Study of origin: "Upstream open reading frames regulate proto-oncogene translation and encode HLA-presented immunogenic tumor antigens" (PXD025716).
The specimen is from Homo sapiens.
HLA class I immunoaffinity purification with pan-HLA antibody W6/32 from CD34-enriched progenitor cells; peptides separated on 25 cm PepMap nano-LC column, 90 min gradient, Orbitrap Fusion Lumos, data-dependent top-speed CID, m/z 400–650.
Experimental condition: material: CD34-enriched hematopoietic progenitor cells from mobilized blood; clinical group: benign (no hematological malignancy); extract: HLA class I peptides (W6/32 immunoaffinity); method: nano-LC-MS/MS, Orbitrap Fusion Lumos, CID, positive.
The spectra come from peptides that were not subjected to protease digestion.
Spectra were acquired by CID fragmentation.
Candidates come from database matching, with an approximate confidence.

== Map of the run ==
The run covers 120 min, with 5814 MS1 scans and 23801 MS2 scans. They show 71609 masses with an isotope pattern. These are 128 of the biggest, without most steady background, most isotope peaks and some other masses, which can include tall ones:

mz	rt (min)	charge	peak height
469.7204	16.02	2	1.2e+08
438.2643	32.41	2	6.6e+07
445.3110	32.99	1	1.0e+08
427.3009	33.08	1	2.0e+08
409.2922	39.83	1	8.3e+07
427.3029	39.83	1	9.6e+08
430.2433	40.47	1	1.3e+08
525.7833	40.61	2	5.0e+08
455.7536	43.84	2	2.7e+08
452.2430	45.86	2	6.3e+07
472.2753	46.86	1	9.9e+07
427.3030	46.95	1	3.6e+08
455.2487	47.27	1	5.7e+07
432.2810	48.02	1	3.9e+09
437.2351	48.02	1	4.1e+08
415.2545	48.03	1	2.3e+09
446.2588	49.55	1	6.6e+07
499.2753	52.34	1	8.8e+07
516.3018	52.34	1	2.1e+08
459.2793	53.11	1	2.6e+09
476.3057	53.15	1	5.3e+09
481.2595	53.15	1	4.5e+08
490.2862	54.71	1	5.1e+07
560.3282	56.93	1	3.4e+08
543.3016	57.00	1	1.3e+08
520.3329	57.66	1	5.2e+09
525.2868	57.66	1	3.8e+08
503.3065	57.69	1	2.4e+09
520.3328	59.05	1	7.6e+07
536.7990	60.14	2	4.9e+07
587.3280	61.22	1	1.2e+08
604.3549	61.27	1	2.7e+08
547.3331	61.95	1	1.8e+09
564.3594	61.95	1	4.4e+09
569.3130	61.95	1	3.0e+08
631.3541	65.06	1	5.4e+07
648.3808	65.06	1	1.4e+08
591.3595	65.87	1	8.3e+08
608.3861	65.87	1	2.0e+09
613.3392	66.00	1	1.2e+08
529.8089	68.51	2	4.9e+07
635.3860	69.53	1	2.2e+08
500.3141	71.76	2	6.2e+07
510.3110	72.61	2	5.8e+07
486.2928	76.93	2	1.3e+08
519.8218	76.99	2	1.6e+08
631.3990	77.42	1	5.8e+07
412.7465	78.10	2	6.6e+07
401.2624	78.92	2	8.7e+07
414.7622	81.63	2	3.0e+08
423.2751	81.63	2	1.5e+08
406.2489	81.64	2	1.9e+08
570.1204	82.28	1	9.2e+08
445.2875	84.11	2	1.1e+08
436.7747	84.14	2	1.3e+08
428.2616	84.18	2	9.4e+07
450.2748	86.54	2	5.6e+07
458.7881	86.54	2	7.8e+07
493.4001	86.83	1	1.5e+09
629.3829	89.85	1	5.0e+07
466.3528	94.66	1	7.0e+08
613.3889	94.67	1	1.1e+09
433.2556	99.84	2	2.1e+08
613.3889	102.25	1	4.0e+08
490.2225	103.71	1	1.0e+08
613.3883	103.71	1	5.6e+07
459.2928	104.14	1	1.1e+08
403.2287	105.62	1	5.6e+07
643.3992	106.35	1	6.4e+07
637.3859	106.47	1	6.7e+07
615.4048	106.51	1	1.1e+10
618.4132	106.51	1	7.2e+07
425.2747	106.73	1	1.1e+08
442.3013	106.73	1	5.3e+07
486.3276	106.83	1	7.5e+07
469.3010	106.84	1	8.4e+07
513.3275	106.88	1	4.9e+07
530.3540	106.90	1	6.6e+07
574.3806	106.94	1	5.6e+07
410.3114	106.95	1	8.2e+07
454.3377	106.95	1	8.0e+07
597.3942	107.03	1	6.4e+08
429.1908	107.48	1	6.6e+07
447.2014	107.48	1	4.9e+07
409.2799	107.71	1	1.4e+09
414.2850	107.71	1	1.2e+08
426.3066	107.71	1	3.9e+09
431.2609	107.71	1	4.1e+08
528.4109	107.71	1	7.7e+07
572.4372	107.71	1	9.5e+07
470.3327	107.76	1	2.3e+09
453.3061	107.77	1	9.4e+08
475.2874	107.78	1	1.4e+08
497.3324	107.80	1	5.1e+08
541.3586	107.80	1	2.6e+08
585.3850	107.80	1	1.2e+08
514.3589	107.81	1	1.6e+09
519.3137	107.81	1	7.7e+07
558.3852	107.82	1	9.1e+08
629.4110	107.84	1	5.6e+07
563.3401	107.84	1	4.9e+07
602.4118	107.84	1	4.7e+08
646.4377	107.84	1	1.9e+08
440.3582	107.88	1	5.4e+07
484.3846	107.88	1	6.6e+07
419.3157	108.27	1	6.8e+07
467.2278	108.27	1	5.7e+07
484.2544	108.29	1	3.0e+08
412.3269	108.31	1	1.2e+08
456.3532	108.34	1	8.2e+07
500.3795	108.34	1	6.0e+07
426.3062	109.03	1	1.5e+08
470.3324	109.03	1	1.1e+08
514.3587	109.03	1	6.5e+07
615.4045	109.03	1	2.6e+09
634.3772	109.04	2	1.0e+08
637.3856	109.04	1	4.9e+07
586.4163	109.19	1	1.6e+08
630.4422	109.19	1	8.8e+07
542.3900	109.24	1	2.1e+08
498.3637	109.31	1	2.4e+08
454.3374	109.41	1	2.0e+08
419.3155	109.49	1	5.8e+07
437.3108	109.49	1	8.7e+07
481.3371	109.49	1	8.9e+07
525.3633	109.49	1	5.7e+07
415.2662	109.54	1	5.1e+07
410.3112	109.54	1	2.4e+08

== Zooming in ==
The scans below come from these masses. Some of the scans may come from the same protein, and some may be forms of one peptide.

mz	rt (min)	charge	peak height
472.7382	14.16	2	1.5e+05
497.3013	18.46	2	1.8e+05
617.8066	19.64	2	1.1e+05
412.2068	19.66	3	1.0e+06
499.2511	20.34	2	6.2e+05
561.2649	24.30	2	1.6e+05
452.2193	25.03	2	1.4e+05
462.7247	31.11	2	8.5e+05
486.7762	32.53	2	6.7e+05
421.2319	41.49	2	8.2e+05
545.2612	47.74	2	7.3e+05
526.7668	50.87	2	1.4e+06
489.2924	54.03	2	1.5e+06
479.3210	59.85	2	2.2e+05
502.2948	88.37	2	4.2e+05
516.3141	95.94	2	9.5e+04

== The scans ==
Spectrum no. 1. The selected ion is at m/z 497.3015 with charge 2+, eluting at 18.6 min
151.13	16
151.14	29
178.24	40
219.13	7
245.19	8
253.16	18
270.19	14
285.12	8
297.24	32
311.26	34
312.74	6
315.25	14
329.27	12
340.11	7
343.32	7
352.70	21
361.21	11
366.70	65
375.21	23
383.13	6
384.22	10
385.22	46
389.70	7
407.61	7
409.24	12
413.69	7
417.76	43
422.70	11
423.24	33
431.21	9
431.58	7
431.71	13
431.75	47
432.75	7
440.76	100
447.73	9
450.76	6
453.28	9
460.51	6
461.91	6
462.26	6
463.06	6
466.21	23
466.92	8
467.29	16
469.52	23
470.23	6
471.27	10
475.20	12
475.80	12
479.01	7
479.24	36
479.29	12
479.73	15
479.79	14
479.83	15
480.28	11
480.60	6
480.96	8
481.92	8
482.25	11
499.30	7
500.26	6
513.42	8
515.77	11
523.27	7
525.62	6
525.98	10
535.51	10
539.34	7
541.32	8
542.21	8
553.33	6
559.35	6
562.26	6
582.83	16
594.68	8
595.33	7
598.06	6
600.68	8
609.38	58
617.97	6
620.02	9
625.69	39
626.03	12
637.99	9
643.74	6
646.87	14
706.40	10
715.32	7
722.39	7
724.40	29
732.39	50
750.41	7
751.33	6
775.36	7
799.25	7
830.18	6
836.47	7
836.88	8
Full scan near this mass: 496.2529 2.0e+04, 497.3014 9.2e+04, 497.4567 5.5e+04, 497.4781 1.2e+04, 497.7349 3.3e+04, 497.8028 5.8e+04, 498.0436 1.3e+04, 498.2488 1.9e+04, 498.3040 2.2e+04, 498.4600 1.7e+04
Proposed peptide: IRDRAHIL
Certainty: 99%
Next best: -
Source protein: Myeloid leukemia factor 2 (MLF2, Q15773)
Matched peaks: 245.19 y2+; 253.16 b2-NH3+; 270.19 b2+; 366.70 b6-NH3++; 375.21 b6++; 385.22 b3+; 423.24 b7-NH3++; 431.75 b7++; 440.76 y7++; 453.28 y4+; 541.32 b4+; 595.33 b5-NH3+; 609.38 y5+; 706.40 y6-H2O+; 724.40 y6+; 732.39 b6-NH3+

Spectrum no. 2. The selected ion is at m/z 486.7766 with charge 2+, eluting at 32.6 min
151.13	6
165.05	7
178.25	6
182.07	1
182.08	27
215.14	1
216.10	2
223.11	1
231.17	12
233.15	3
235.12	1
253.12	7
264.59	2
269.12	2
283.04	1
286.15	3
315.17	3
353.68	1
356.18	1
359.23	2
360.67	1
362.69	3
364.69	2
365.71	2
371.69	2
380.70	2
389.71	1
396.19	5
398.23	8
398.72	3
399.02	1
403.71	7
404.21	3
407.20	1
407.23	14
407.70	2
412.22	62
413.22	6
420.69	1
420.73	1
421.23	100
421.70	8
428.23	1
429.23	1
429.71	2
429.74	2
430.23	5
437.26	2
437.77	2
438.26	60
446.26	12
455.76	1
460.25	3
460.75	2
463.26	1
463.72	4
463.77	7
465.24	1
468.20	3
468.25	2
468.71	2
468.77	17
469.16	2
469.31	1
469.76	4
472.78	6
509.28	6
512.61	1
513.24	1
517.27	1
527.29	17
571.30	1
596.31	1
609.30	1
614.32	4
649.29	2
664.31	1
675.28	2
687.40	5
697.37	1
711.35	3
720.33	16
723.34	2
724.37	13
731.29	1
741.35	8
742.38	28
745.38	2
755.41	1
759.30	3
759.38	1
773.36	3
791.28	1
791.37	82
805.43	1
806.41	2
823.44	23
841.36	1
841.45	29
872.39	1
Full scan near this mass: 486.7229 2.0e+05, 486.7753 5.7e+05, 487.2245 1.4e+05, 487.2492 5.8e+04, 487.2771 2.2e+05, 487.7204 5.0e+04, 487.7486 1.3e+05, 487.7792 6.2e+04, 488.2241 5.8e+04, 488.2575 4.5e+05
Proposed peptide: ERLQSQVL
Certainty: 99%
Next best: -
Source protein: NADH dehydrogenase [ubiquinone] 1 alpha subcomplex assembly factor 3 (NDUFAF3, Q9BU61)
Matched peaks: 216.10 int(QS); 231.17 y2+; 269.12 b2-NH3+; 286.15 b2+; 315.17 int(SQV); 359.23 y3+; 362.69 b6-H2O++; 371.69 b6++; 412.22 b7-H2O++; 421.23 b7++; 429.23 y4-NH3+; 446.26 y4+; 509.28 b4-H2O+; 527.29 b4+; 596.31 b5-H2O+; 614.32 b5+; 687.40 y6+; 724.37 b6-H2O+; 742.38 b6+; 823.44 b7-H2O+; 841.45 b7+

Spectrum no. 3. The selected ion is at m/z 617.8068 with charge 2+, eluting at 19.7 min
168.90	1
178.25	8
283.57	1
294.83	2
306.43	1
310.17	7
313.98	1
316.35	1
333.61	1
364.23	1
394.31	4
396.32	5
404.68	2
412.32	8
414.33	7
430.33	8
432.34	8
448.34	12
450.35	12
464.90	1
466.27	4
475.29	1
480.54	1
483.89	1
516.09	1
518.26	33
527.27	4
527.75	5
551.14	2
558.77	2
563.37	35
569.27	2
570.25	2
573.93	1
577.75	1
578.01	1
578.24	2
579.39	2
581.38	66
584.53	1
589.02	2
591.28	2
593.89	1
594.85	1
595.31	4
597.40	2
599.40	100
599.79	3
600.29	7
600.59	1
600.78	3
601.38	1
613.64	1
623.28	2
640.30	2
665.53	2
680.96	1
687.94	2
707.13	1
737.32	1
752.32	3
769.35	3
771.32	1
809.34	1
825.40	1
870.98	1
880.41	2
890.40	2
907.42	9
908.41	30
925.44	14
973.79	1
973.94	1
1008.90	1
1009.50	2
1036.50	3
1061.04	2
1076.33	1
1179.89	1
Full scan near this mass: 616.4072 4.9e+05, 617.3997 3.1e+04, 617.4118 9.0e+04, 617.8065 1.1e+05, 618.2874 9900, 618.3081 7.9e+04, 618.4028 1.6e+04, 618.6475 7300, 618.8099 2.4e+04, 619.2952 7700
Proposed peptide: QPREEEGVKY
Certainty: 99%
Next best: -
Source protein: DEP domain-containing mTOR-interacting protein (DEPTOR, Q8TB45)
Matched peaks: 310.17 y2+; 404.68 b7-H2O++; 466.27 y4+; 518.26 b9-H2O++; 527.27 b9++; 595.31 y5+; 623.28 b5-NH3+; 640.30 b5+; 752.32 b6-NH3+; 769.35 b6+; 809.34 b7-NH3+; 907.42 b8-H2O+; 908.41 b8-NH3+; 925.44 b8+; 1009.50 y8+; 1036.50 b9-NH3+

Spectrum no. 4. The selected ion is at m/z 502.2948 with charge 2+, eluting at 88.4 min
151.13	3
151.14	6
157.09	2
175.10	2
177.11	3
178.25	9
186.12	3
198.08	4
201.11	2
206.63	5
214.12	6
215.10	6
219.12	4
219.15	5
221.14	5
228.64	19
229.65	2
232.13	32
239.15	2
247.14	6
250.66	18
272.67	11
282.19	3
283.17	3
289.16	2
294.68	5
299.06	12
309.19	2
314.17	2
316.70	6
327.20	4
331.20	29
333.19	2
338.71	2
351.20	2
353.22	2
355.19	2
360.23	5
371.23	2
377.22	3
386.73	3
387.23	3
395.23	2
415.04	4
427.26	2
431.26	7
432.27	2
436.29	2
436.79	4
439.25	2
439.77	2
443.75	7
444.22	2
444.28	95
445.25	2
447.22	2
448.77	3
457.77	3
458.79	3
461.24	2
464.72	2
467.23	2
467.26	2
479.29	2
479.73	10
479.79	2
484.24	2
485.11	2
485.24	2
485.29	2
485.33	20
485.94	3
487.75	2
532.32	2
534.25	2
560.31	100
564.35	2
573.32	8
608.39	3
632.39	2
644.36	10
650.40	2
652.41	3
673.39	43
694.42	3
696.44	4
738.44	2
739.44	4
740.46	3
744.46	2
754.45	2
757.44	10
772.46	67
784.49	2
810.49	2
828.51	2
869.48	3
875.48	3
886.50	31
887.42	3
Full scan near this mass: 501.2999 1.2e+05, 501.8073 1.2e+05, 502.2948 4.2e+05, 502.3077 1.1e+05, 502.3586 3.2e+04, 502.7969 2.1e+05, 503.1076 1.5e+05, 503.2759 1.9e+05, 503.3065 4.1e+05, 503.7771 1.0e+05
Proposed peptide: FVIAELVNV
Certainty: 99%
Next best: -
Source protein: General transcription factor IIH subunit 5 (GTF2H5, Q6ZYL4)
Matched peaks: 214.12 y2-H2O+; 215.10 y2-NH3+; 219.15 a2+; 232.13 y2+; 247.14 b2+; 314.17 y3-NH3+; 327.20 int(LVN); 331.20 y3+; 360.23 b3+; 427.26 y4-NH3+; 431.26 b4+; 444.28 y4+; 532.32 a5+; 560.31 b5+; 573.32 y5+; 644.36 y6+; 673.39 b6+; 739.44 y7-H2O+; 744.46 a7+; 754.45 b7-H2O+; 757.44 y7+; 772.46 b7+; 869.48 b8-NH3+; 886.50 b8+

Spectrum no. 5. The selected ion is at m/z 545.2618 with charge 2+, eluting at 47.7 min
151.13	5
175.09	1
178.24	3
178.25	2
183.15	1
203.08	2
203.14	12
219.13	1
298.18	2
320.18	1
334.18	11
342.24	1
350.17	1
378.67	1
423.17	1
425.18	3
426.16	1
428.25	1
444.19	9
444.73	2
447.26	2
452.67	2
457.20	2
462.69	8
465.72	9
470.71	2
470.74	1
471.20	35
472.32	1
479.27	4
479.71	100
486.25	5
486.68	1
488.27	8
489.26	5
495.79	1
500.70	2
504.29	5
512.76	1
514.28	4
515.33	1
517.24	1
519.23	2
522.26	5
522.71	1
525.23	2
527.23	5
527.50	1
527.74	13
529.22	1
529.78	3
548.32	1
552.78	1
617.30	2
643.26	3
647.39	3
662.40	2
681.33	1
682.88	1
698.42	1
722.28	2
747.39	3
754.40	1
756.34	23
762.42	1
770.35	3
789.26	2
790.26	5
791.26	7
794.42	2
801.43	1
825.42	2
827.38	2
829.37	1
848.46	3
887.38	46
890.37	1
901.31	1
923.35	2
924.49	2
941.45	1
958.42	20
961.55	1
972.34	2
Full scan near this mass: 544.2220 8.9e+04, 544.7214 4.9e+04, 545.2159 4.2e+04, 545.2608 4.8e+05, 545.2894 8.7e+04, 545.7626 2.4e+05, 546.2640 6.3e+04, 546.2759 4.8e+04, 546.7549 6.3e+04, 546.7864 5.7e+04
Proposed peptide: NHYNNIMAL
Certainty: 99%
Next best: -
Source protein: DNA damage-binding protein 1 (DDB1, Q16531)
Matched peaks: 175.09 int(MA-CO); 203.08 int(MA); 203.14 y2+; 334.18 y3+; 378.67 b6++; 444.19 b7++; 447.26 y4+; 470.71 b8-H2O++; 471.20 b8-NH3++; 479.71 b8++; 529.22 b4+; 643.26 b5+; 756.34 b6+; 887.38 b7+; 958.42 b8+

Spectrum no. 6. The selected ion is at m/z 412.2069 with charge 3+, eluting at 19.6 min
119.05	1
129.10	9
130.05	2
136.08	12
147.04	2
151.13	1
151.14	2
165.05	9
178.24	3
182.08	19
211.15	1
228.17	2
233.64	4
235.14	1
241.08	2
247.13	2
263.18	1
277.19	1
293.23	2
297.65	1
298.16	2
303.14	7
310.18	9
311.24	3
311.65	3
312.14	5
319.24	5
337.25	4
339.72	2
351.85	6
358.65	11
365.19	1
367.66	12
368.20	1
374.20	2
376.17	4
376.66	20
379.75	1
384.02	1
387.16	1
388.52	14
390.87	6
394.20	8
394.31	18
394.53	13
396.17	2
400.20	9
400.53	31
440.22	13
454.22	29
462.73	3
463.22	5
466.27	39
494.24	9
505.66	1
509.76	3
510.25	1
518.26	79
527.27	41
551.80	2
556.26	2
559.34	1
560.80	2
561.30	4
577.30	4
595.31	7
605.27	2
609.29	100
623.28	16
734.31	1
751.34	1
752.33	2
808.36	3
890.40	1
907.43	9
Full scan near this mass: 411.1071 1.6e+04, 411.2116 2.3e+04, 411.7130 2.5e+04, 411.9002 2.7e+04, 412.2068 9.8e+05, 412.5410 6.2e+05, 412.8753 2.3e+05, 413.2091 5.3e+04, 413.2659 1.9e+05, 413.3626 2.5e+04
The same neutral mass as scan 3, at another charge and at about the same time. Recurring here: that scan's b9++, y2+, y4+ and y5+.
Proposed peptide: QPREEEGVKY
Certainty: 90%
Next best: -
Source protein: DEP domain-containing mTOR-interacting protein (DEPTOR, Q8TB45)
Matched peaks: 136.08 Y immonium; 182.08 y1+; 228.17 int(VK); 233.64 y4++; 247.13 b4-H2O++; 298.16 y5++; 310.18 y2+; 311.65 b5-H2O++; 312.14 b5-NH3++; 365.19 b3-NH3+; 376.17 b6-H2O++; 376.66 b6-NH3++; 454.22 b8-H2O++; 463.22 b8++; 466.27 y4+; 494.24 b4-NH3+; 518.26 b9-H2O++; 527.27 b9++; 577.30 y5-H2O+; 595.31 y5+; 623.28 b5-NH3+; 751.34 b6-H2O+; 752.33 b6-NH3+; 808.36 b7-H2O+; 907.43 b8-H2O+

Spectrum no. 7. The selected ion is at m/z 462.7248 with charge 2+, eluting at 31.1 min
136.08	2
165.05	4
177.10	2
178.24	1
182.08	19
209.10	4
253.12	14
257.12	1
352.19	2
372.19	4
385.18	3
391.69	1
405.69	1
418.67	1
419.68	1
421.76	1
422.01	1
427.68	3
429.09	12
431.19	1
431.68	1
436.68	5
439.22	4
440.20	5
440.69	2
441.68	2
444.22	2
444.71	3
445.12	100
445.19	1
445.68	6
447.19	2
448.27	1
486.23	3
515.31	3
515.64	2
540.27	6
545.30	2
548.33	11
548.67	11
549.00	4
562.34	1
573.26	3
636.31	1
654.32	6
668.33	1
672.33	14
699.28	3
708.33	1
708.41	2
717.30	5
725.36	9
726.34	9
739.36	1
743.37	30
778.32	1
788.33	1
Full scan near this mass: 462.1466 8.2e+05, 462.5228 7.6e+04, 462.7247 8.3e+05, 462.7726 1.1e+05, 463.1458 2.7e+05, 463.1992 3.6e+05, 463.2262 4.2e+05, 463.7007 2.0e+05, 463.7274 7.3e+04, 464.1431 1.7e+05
Proposed peptide: NAAQTSVAY
Certainty: 99%
Next best: -
Source protein: Arginine--tRNA ligase, cytoplasmic (RARS1, P54136)
Matched peaks: 136.08 Y immonium; 182.08 y1+; 253.12 y2+; 257.12 b3+; 352.19 y3+; 372.19 int(AAQT); 385.18 b4+; 439.22 y4+; 486.23 b5+; 540.27 y5+; 573.26 b6+; 654.32 b7-H2O+; 668.33 y6+; 672.33 b7+; 725.36 b8-H2O+; 726.34 b8-NH3+; 739.36 y7+; 743.37 b8+

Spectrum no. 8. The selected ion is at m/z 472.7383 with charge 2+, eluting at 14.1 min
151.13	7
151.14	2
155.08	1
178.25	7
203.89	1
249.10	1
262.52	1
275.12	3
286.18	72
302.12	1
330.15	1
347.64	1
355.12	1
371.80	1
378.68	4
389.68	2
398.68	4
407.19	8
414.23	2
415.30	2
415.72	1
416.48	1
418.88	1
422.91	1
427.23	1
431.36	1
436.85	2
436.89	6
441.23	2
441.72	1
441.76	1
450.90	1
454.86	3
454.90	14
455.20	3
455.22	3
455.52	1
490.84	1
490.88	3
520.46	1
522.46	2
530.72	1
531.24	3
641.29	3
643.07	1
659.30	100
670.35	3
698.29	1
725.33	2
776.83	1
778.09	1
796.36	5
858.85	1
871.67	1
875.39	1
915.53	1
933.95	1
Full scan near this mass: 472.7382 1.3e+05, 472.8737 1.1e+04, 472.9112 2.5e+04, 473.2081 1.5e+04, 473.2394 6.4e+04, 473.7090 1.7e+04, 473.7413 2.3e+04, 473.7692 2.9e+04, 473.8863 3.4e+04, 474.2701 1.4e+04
Proposed peptide: HHGQAQPGL
Certainty: 99%
Next best: -
Source protein: Constitutive coactivator of PPAR-gamma-like protein 2 (FAM120C, Q9NX05)
Matched peaks: 155.08 int(PG); 275.12 b2+; 286.18 y3+; 330.15 b6++; 378.68 b7++; 407.19 b8++; 414.23 y4+; 531.24 b5+; 641.29 b6-H2O+; 659.30 b6+; 670.35 y7+

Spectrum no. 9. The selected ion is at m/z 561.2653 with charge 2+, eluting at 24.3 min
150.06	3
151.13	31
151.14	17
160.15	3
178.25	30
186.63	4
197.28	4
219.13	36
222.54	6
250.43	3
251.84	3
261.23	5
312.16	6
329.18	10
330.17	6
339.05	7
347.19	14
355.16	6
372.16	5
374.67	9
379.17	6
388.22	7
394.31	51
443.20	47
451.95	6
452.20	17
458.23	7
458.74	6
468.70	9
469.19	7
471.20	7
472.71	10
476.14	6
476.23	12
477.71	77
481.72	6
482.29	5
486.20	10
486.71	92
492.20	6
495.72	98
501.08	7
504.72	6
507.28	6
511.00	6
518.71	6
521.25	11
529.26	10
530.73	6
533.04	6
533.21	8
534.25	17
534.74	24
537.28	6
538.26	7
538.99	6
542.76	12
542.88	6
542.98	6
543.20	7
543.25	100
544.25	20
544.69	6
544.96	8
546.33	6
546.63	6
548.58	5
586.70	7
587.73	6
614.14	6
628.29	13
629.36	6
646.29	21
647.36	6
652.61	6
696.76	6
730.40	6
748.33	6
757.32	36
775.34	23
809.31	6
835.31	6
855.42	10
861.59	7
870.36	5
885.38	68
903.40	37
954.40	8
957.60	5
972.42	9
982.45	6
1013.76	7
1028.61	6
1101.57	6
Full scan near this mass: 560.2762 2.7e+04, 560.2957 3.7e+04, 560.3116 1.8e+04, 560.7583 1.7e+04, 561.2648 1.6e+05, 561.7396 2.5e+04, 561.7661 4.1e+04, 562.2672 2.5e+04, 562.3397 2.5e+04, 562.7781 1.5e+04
Proposed peptide: EHHELEQSL
Certainty: 99%
Next best: -
Source protein: Oxysterol-binding protein-related protein 1 (OSBPL1A, Q9BXW6)
Matched peaks: 219.13 y2+; 329.18 y3-H2O+; 330.17 y3-NH3+; 347.19 y3+; 379.17 b6-H2O++; 443.20 b7-H2O++; 452.20 b7++; 458.23 y4-H2O+; 476.23 y4+; 486.71 b8-H2O++; 495.72 b8++; 533.21 b4+; 628.29 b5-H2O+; 646.29 b5+; 757.32 b6-H2O+; 775.34 b6+; 855.42 y7+; 885.38 b7-H2O+; 903.40 b7+; 972.42 b8-H2O+

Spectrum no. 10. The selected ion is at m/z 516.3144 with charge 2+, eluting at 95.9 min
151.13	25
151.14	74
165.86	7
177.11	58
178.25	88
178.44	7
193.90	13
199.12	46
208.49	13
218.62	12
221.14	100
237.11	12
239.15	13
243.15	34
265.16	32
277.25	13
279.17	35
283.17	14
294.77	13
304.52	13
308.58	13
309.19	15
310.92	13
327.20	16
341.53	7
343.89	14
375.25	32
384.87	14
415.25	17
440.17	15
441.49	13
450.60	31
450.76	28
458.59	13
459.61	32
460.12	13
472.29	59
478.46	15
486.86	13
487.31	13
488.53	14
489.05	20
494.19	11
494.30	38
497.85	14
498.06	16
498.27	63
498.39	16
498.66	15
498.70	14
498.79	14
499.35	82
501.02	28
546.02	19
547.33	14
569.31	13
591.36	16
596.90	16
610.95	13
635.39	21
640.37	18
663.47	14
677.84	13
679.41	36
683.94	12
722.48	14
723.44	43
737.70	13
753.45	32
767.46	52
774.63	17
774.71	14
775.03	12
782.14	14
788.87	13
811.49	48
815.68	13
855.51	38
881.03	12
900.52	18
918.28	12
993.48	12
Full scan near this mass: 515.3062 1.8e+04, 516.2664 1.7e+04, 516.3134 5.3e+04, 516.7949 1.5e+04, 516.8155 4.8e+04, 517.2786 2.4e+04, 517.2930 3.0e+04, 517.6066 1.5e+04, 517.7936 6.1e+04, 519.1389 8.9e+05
Proposed peptide: no peptide assigned

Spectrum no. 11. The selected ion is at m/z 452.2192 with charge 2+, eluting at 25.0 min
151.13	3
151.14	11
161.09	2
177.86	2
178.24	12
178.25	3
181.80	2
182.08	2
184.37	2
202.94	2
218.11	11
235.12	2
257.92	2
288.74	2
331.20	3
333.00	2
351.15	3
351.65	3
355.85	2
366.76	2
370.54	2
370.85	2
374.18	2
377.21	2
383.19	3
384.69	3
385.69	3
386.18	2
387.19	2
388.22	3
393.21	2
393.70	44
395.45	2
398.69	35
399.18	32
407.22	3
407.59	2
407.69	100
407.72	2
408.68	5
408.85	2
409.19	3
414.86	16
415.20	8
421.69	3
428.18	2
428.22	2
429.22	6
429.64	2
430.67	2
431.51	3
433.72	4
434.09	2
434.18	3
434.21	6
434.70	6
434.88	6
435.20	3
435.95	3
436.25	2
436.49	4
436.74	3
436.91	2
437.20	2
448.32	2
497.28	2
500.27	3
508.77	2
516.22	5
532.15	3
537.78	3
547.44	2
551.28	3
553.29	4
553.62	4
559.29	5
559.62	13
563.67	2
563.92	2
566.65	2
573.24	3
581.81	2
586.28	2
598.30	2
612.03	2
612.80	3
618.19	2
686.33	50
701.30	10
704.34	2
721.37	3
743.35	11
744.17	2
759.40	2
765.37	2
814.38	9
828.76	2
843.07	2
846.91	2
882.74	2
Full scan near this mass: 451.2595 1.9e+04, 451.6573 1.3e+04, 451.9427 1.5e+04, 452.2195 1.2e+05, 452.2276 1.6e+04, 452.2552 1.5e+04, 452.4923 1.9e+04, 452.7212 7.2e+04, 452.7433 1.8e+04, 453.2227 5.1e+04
Proposed peptide: THNYGIGAA
Certainty: 99%
Next best: -
Source protein: NADH dehydrogenase [ubiquinone] 1 alpha subcomplex subunit 11 (NDUFA11, Q86Y39)
Matched peaks: 161.09 y2+; 218.11 y3+; 331.20 y4+; 388.22 y5+; 398.69 b8-H2O++; 399.18 b8-NH3++; 407.69 b8++; 516.22 b4+; 551.28 y6+; 573.24 b5+; 686.33 b6+; 743.35 b7+; 814.38 b8+

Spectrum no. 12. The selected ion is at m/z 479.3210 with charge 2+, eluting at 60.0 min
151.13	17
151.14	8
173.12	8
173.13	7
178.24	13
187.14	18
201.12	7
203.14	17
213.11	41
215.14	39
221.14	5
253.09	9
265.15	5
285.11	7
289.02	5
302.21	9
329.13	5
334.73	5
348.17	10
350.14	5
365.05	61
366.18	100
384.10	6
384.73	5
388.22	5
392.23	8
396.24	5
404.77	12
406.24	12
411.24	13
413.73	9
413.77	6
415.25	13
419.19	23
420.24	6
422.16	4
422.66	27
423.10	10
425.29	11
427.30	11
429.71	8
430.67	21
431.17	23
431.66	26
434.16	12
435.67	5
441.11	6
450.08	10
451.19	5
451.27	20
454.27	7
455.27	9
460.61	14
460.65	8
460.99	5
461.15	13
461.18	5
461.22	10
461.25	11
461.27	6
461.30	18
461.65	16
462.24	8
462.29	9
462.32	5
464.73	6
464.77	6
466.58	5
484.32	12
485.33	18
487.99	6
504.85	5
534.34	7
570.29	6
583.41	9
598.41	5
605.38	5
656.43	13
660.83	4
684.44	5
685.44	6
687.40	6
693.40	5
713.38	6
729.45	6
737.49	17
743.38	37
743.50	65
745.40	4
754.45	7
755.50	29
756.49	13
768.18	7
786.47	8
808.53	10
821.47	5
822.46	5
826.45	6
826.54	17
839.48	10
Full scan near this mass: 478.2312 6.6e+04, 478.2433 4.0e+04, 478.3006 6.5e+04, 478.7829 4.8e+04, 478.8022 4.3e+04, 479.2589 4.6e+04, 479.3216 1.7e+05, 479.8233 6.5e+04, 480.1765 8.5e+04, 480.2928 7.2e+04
Proposed peptide: TLTKVLVAL
Certainty: 98%
Next best: -
Source protein: c-Myc-binding protein (MYCBP, Q99417)
Matched peaks: 187.14 a2+; 203.14 y2+; 215.14 b2+; 302.21 y3+; 404.77 b8-H2O++; 413.77 b8++; 656.43 b6+; 737.49 b7-H2O+; 743.50 y7+; 755.50 b7+; 808.53 b8-H2O+; 826.54 b8+

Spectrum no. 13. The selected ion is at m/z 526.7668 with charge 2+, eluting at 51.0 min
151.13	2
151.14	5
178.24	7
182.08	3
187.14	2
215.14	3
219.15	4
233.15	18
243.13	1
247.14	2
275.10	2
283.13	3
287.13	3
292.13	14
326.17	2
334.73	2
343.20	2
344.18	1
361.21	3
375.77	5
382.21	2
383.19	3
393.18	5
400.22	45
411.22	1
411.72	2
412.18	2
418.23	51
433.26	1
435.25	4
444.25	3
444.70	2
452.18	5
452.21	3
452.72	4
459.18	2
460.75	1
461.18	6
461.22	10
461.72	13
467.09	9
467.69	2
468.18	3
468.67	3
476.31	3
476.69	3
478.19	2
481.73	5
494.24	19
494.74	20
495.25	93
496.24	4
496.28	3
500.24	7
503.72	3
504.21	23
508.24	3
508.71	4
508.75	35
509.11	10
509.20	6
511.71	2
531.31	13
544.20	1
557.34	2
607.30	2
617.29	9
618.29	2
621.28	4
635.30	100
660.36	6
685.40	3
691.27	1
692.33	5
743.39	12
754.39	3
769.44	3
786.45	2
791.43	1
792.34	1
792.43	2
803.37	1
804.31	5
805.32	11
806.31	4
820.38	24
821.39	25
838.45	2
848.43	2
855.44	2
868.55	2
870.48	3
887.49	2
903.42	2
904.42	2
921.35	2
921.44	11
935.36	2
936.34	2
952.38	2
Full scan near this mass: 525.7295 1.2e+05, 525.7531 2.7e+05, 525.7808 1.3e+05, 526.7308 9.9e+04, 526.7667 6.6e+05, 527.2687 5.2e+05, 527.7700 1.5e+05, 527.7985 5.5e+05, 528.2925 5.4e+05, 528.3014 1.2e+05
Proposed peptide: YQTEIGQTL
Certainty: 99%
Next best: -
Source protein: Farnesyl pyrophosphate synthase (FDPS, P14324)
Matched peaks: 215.14 y2-H2O+; 233.15 y2+; 243.13 int(EI); 275.10 b2-NH3+; 287.13 int(GQT); 292.13 b2+; 343.20 y3-H2O+; 344.18 y3-NH3+; 361.21 y3+; 393.18 b3+; 400.22 y4-H2O+; 418.23 y4+; 504.21 b4-H2O+; 531.31 y5+; 607.30 a5+; 617.29 b5-H2O+; 635.30 b5+; 660.36 y6+; 692.33 b6+; 743.39 y7-H2O+; 820.38 b7+; 821.39 b7+ isotope; 903.42 b8-H2O+; 904.42 b8-H2O+ isotope; 921.44 b8+

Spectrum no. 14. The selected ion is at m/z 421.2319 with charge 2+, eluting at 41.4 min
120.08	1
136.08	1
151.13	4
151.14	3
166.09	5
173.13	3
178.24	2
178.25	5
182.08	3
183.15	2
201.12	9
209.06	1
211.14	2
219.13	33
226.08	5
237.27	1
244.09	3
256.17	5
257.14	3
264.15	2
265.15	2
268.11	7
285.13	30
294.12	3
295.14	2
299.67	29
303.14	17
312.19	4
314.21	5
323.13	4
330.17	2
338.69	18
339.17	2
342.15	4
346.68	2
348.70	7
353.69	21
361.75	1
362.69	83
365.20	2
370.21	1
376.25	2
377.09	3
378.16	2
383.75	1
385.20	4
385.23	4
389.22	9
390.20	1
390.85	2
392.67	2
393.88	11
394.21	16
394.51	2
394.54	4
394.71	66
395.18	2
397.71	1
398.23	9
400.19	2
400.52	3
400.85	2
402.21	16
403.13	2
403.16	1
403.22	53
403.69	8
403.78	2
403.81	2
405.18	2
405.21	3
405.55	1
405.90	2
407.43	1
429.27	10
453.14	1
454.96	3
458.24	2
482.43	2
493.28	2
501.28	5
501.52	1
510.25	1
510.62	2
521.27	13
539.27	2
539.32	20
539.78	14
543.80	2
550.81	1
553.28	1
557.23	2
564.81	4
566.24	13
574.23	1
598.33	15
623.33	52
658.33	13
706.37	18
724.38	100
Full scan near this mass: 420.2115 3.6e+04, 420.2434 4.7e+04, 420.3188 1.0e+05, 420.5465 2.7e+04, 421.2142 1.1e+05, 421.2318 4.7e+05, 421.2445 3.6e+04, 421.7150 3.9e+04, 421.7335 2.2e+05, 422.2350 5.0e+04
Proposed peptide: FHGAPLTV
Certainty: 99%
Next best: -
Source protein: E3 SUMO-protein ligase RanBP2 (RANBP2, P49792) (or a close relative)
Matched peaks: 120.08 F immonium; 183.15 int(PL-CO); 201.12 y2-H2O+; 211.14 int(PL); 219.13 y2+; 257.14 a2+; 285.13 b2+; 312.19 int(PLT); 314.21 y3-H2O+; 338.69 y7-H2O++; 342.15 b3+; 353.69 b7-H2O++; 362.69 b7++; 395.18 b4-H2O+; 429.27 y4+; 510.25 b5+; 539.32 y6-H2O+; 623.33 b6+; 706.37 b7-H2O+; 724.38 b7+

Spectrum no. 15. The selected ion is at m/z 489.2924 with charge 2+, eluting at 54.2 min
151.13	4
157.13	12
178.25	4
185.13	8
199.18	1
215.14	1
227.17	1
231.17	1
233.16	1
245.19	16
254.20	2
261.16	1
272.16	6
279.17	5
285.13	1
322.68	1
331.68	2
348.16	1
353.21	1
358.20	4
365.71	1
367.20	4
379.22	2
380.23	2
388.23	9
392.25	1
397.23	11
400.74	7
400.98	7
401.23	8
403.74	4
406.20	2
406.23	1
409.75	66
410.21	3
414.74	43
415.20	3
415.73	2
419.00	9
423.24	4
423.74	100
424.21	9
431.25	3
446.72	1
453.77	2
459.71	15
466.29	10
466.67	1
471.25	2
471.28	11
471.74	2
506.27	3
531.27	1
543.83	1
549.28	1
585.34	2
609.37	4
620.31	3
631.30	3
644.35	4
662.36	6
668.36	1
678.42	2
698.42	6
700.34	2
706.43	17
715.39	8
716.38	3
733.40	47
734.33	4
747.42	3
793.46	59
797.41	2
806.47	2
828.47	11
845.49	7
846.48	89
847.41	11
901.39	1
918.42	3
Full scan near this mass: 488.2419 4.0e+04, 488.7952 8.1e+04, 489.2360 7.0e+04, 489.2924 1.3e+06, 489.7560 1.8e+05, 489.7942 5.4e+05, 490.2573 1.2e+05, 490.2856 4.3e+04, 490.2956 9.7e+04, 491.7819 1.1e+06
Proposed peptide: ALSPHNILL
Certainty: 99%
Next best: -
Source protein: TBC domain-containing protein kinase-like protein (TBCK, Q8TEA7)
Matched peaks: 157.13 a2+; 185.13 b2+; 227.17 y2-H2O+; 245.19 y2+; 272.16 b3+; 358.20 b7-H2O++; 367.20 b7++; 388.23 y7-H2O++; 397.23 y7++; 414.74 b8-H2O++; 423.74 b8++; 453.77 y8++; 506.27 b5+; 609.37 y5+; 620.31 b6+; 706.43 y6+; 715.39 b7-H2O+; 733.40 b7+; 793.46 y7+; 828.47 b8-H2O+; 846.48 b8+

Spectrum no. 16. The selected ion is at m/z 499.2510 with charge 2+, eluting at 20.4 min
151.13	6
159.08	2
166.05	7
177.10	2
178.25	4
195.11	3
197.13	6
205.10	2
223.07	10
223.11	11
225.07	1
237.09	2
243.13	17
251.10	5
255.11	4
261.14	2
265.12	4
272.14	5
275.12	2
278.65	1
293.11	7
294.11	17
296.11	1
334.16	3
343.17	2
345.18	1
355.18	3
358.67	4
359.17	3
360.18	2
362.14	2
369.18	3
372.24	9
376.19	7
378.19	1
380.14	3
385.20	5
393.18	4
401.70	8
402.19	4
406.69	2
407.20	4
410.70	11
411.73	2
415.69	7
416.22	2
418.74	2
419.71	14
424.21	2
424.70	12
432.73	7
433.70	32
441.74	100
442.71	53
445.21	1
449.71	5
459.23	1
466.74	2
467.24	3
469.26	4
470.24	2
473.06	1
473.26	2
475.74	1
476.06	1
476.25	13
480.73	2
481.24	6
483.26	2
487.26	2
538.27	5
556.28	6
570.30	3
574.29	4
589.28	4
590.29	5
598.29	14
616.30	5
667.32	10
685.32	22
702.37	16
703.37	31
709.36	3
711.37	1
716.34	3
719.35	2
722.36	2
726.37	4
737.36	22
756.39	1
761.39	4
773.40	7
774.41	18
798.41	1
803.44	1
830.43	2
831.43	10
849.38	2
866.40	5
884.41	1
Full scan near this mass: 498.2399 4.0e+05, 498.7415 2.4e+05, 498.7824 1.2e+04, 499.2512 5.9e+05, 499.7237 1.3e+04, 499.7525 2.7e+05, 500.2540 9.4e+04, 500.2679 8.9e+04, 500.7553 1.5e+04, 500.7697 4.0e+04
Proposed peptide: DRSKSYEL
Certainty: 99%
Next best: -
Source protein: Inositol-tetrakisphosphate 1-kinase (ITPK1, Q13572)
Matched peaks: 243.13 y2-H2O+; 255.11 b2-NH3+; 261.14 y2+; 272.14 b2+; 278.65 b5-H2O++; 359.17 b3+; 360.18 b6-H2O++; 362.14 int(SYE-H2O); 369.18 b6++; 372.24 int(RSK); 380.14 int(SYE); 424.21 y3+; 424.70 b7-H2O++; 432.73 y7-H2O++; 433.70 b7++; 441.74 y7++; 469.26 b4-H2O+; 470.24 b4-NH3+; 487.26 b4+; 556.28 b5-H2O+; 574.29 b5+; 709.36 a6+; 719.35 b6-H2O+; 726.37 y6+; 737.36 b6+; 849.38 b7-NH3+; 866.40 b7+
Likely also present: HHSNLIAGM[Oxidation], charge 2, m/z 498.24; its peaks: 166.05 y1+; 223.07 y2+; 275.12 b2+; 294.11 y3+; 407.20 y4+; 589.28 b5+; 702.37 b6+; 773.40 b7+; 830.43 b8+

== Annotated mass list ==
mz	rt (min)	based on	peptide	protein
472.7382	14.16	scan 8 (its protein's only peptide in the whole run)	HHGQAQPGL	FAM120C (rests on one peptide)
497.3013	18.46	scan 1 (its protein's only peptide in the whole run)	IRDRAHIL	MLF2 (rests on one peptide)
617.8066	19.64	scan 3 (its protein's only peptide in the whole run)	QPREEEGVKY	DEPTOR (rests on one peptide)
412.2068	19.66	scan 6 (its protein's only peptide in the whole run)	QPREEEGVKY	DEPTOR (rests on one peptide)
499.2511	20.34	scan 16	DRSKSYEL	ITPK1
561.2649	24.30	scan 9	EHHELEQSL	OSBPL1A
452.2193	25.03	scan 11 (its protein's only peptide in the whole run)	THNYGIGAA	NDUFA11 (rests on one peptide)
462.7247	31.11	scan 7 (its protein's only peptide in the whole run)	NAAQTSVAY	RARS1 (rests on one peptide)
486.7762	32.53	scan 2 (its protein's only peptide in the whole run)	ERLQSQVL	NDUFAF3 (rests on one peptide)
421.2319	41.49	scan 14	FHGAPLTV	RANBP2 (or a close relative)
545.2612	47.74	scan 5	NHYNNIMAL	DDB1
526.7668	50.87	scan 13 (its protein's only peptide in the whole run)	YQTEIGQTL	FDPS (rests on one peptide)
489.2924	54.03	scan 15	ALSPHNILL	TBCK
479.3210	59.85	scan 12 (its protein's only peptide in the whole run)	TLTKVLVAL	MYCBP (rests on one peptide)
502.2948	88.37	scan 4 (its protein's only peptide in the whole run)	FVIAELVNV	GTF2H5 (rests on one peptide)
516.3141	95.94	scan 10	not assigned	-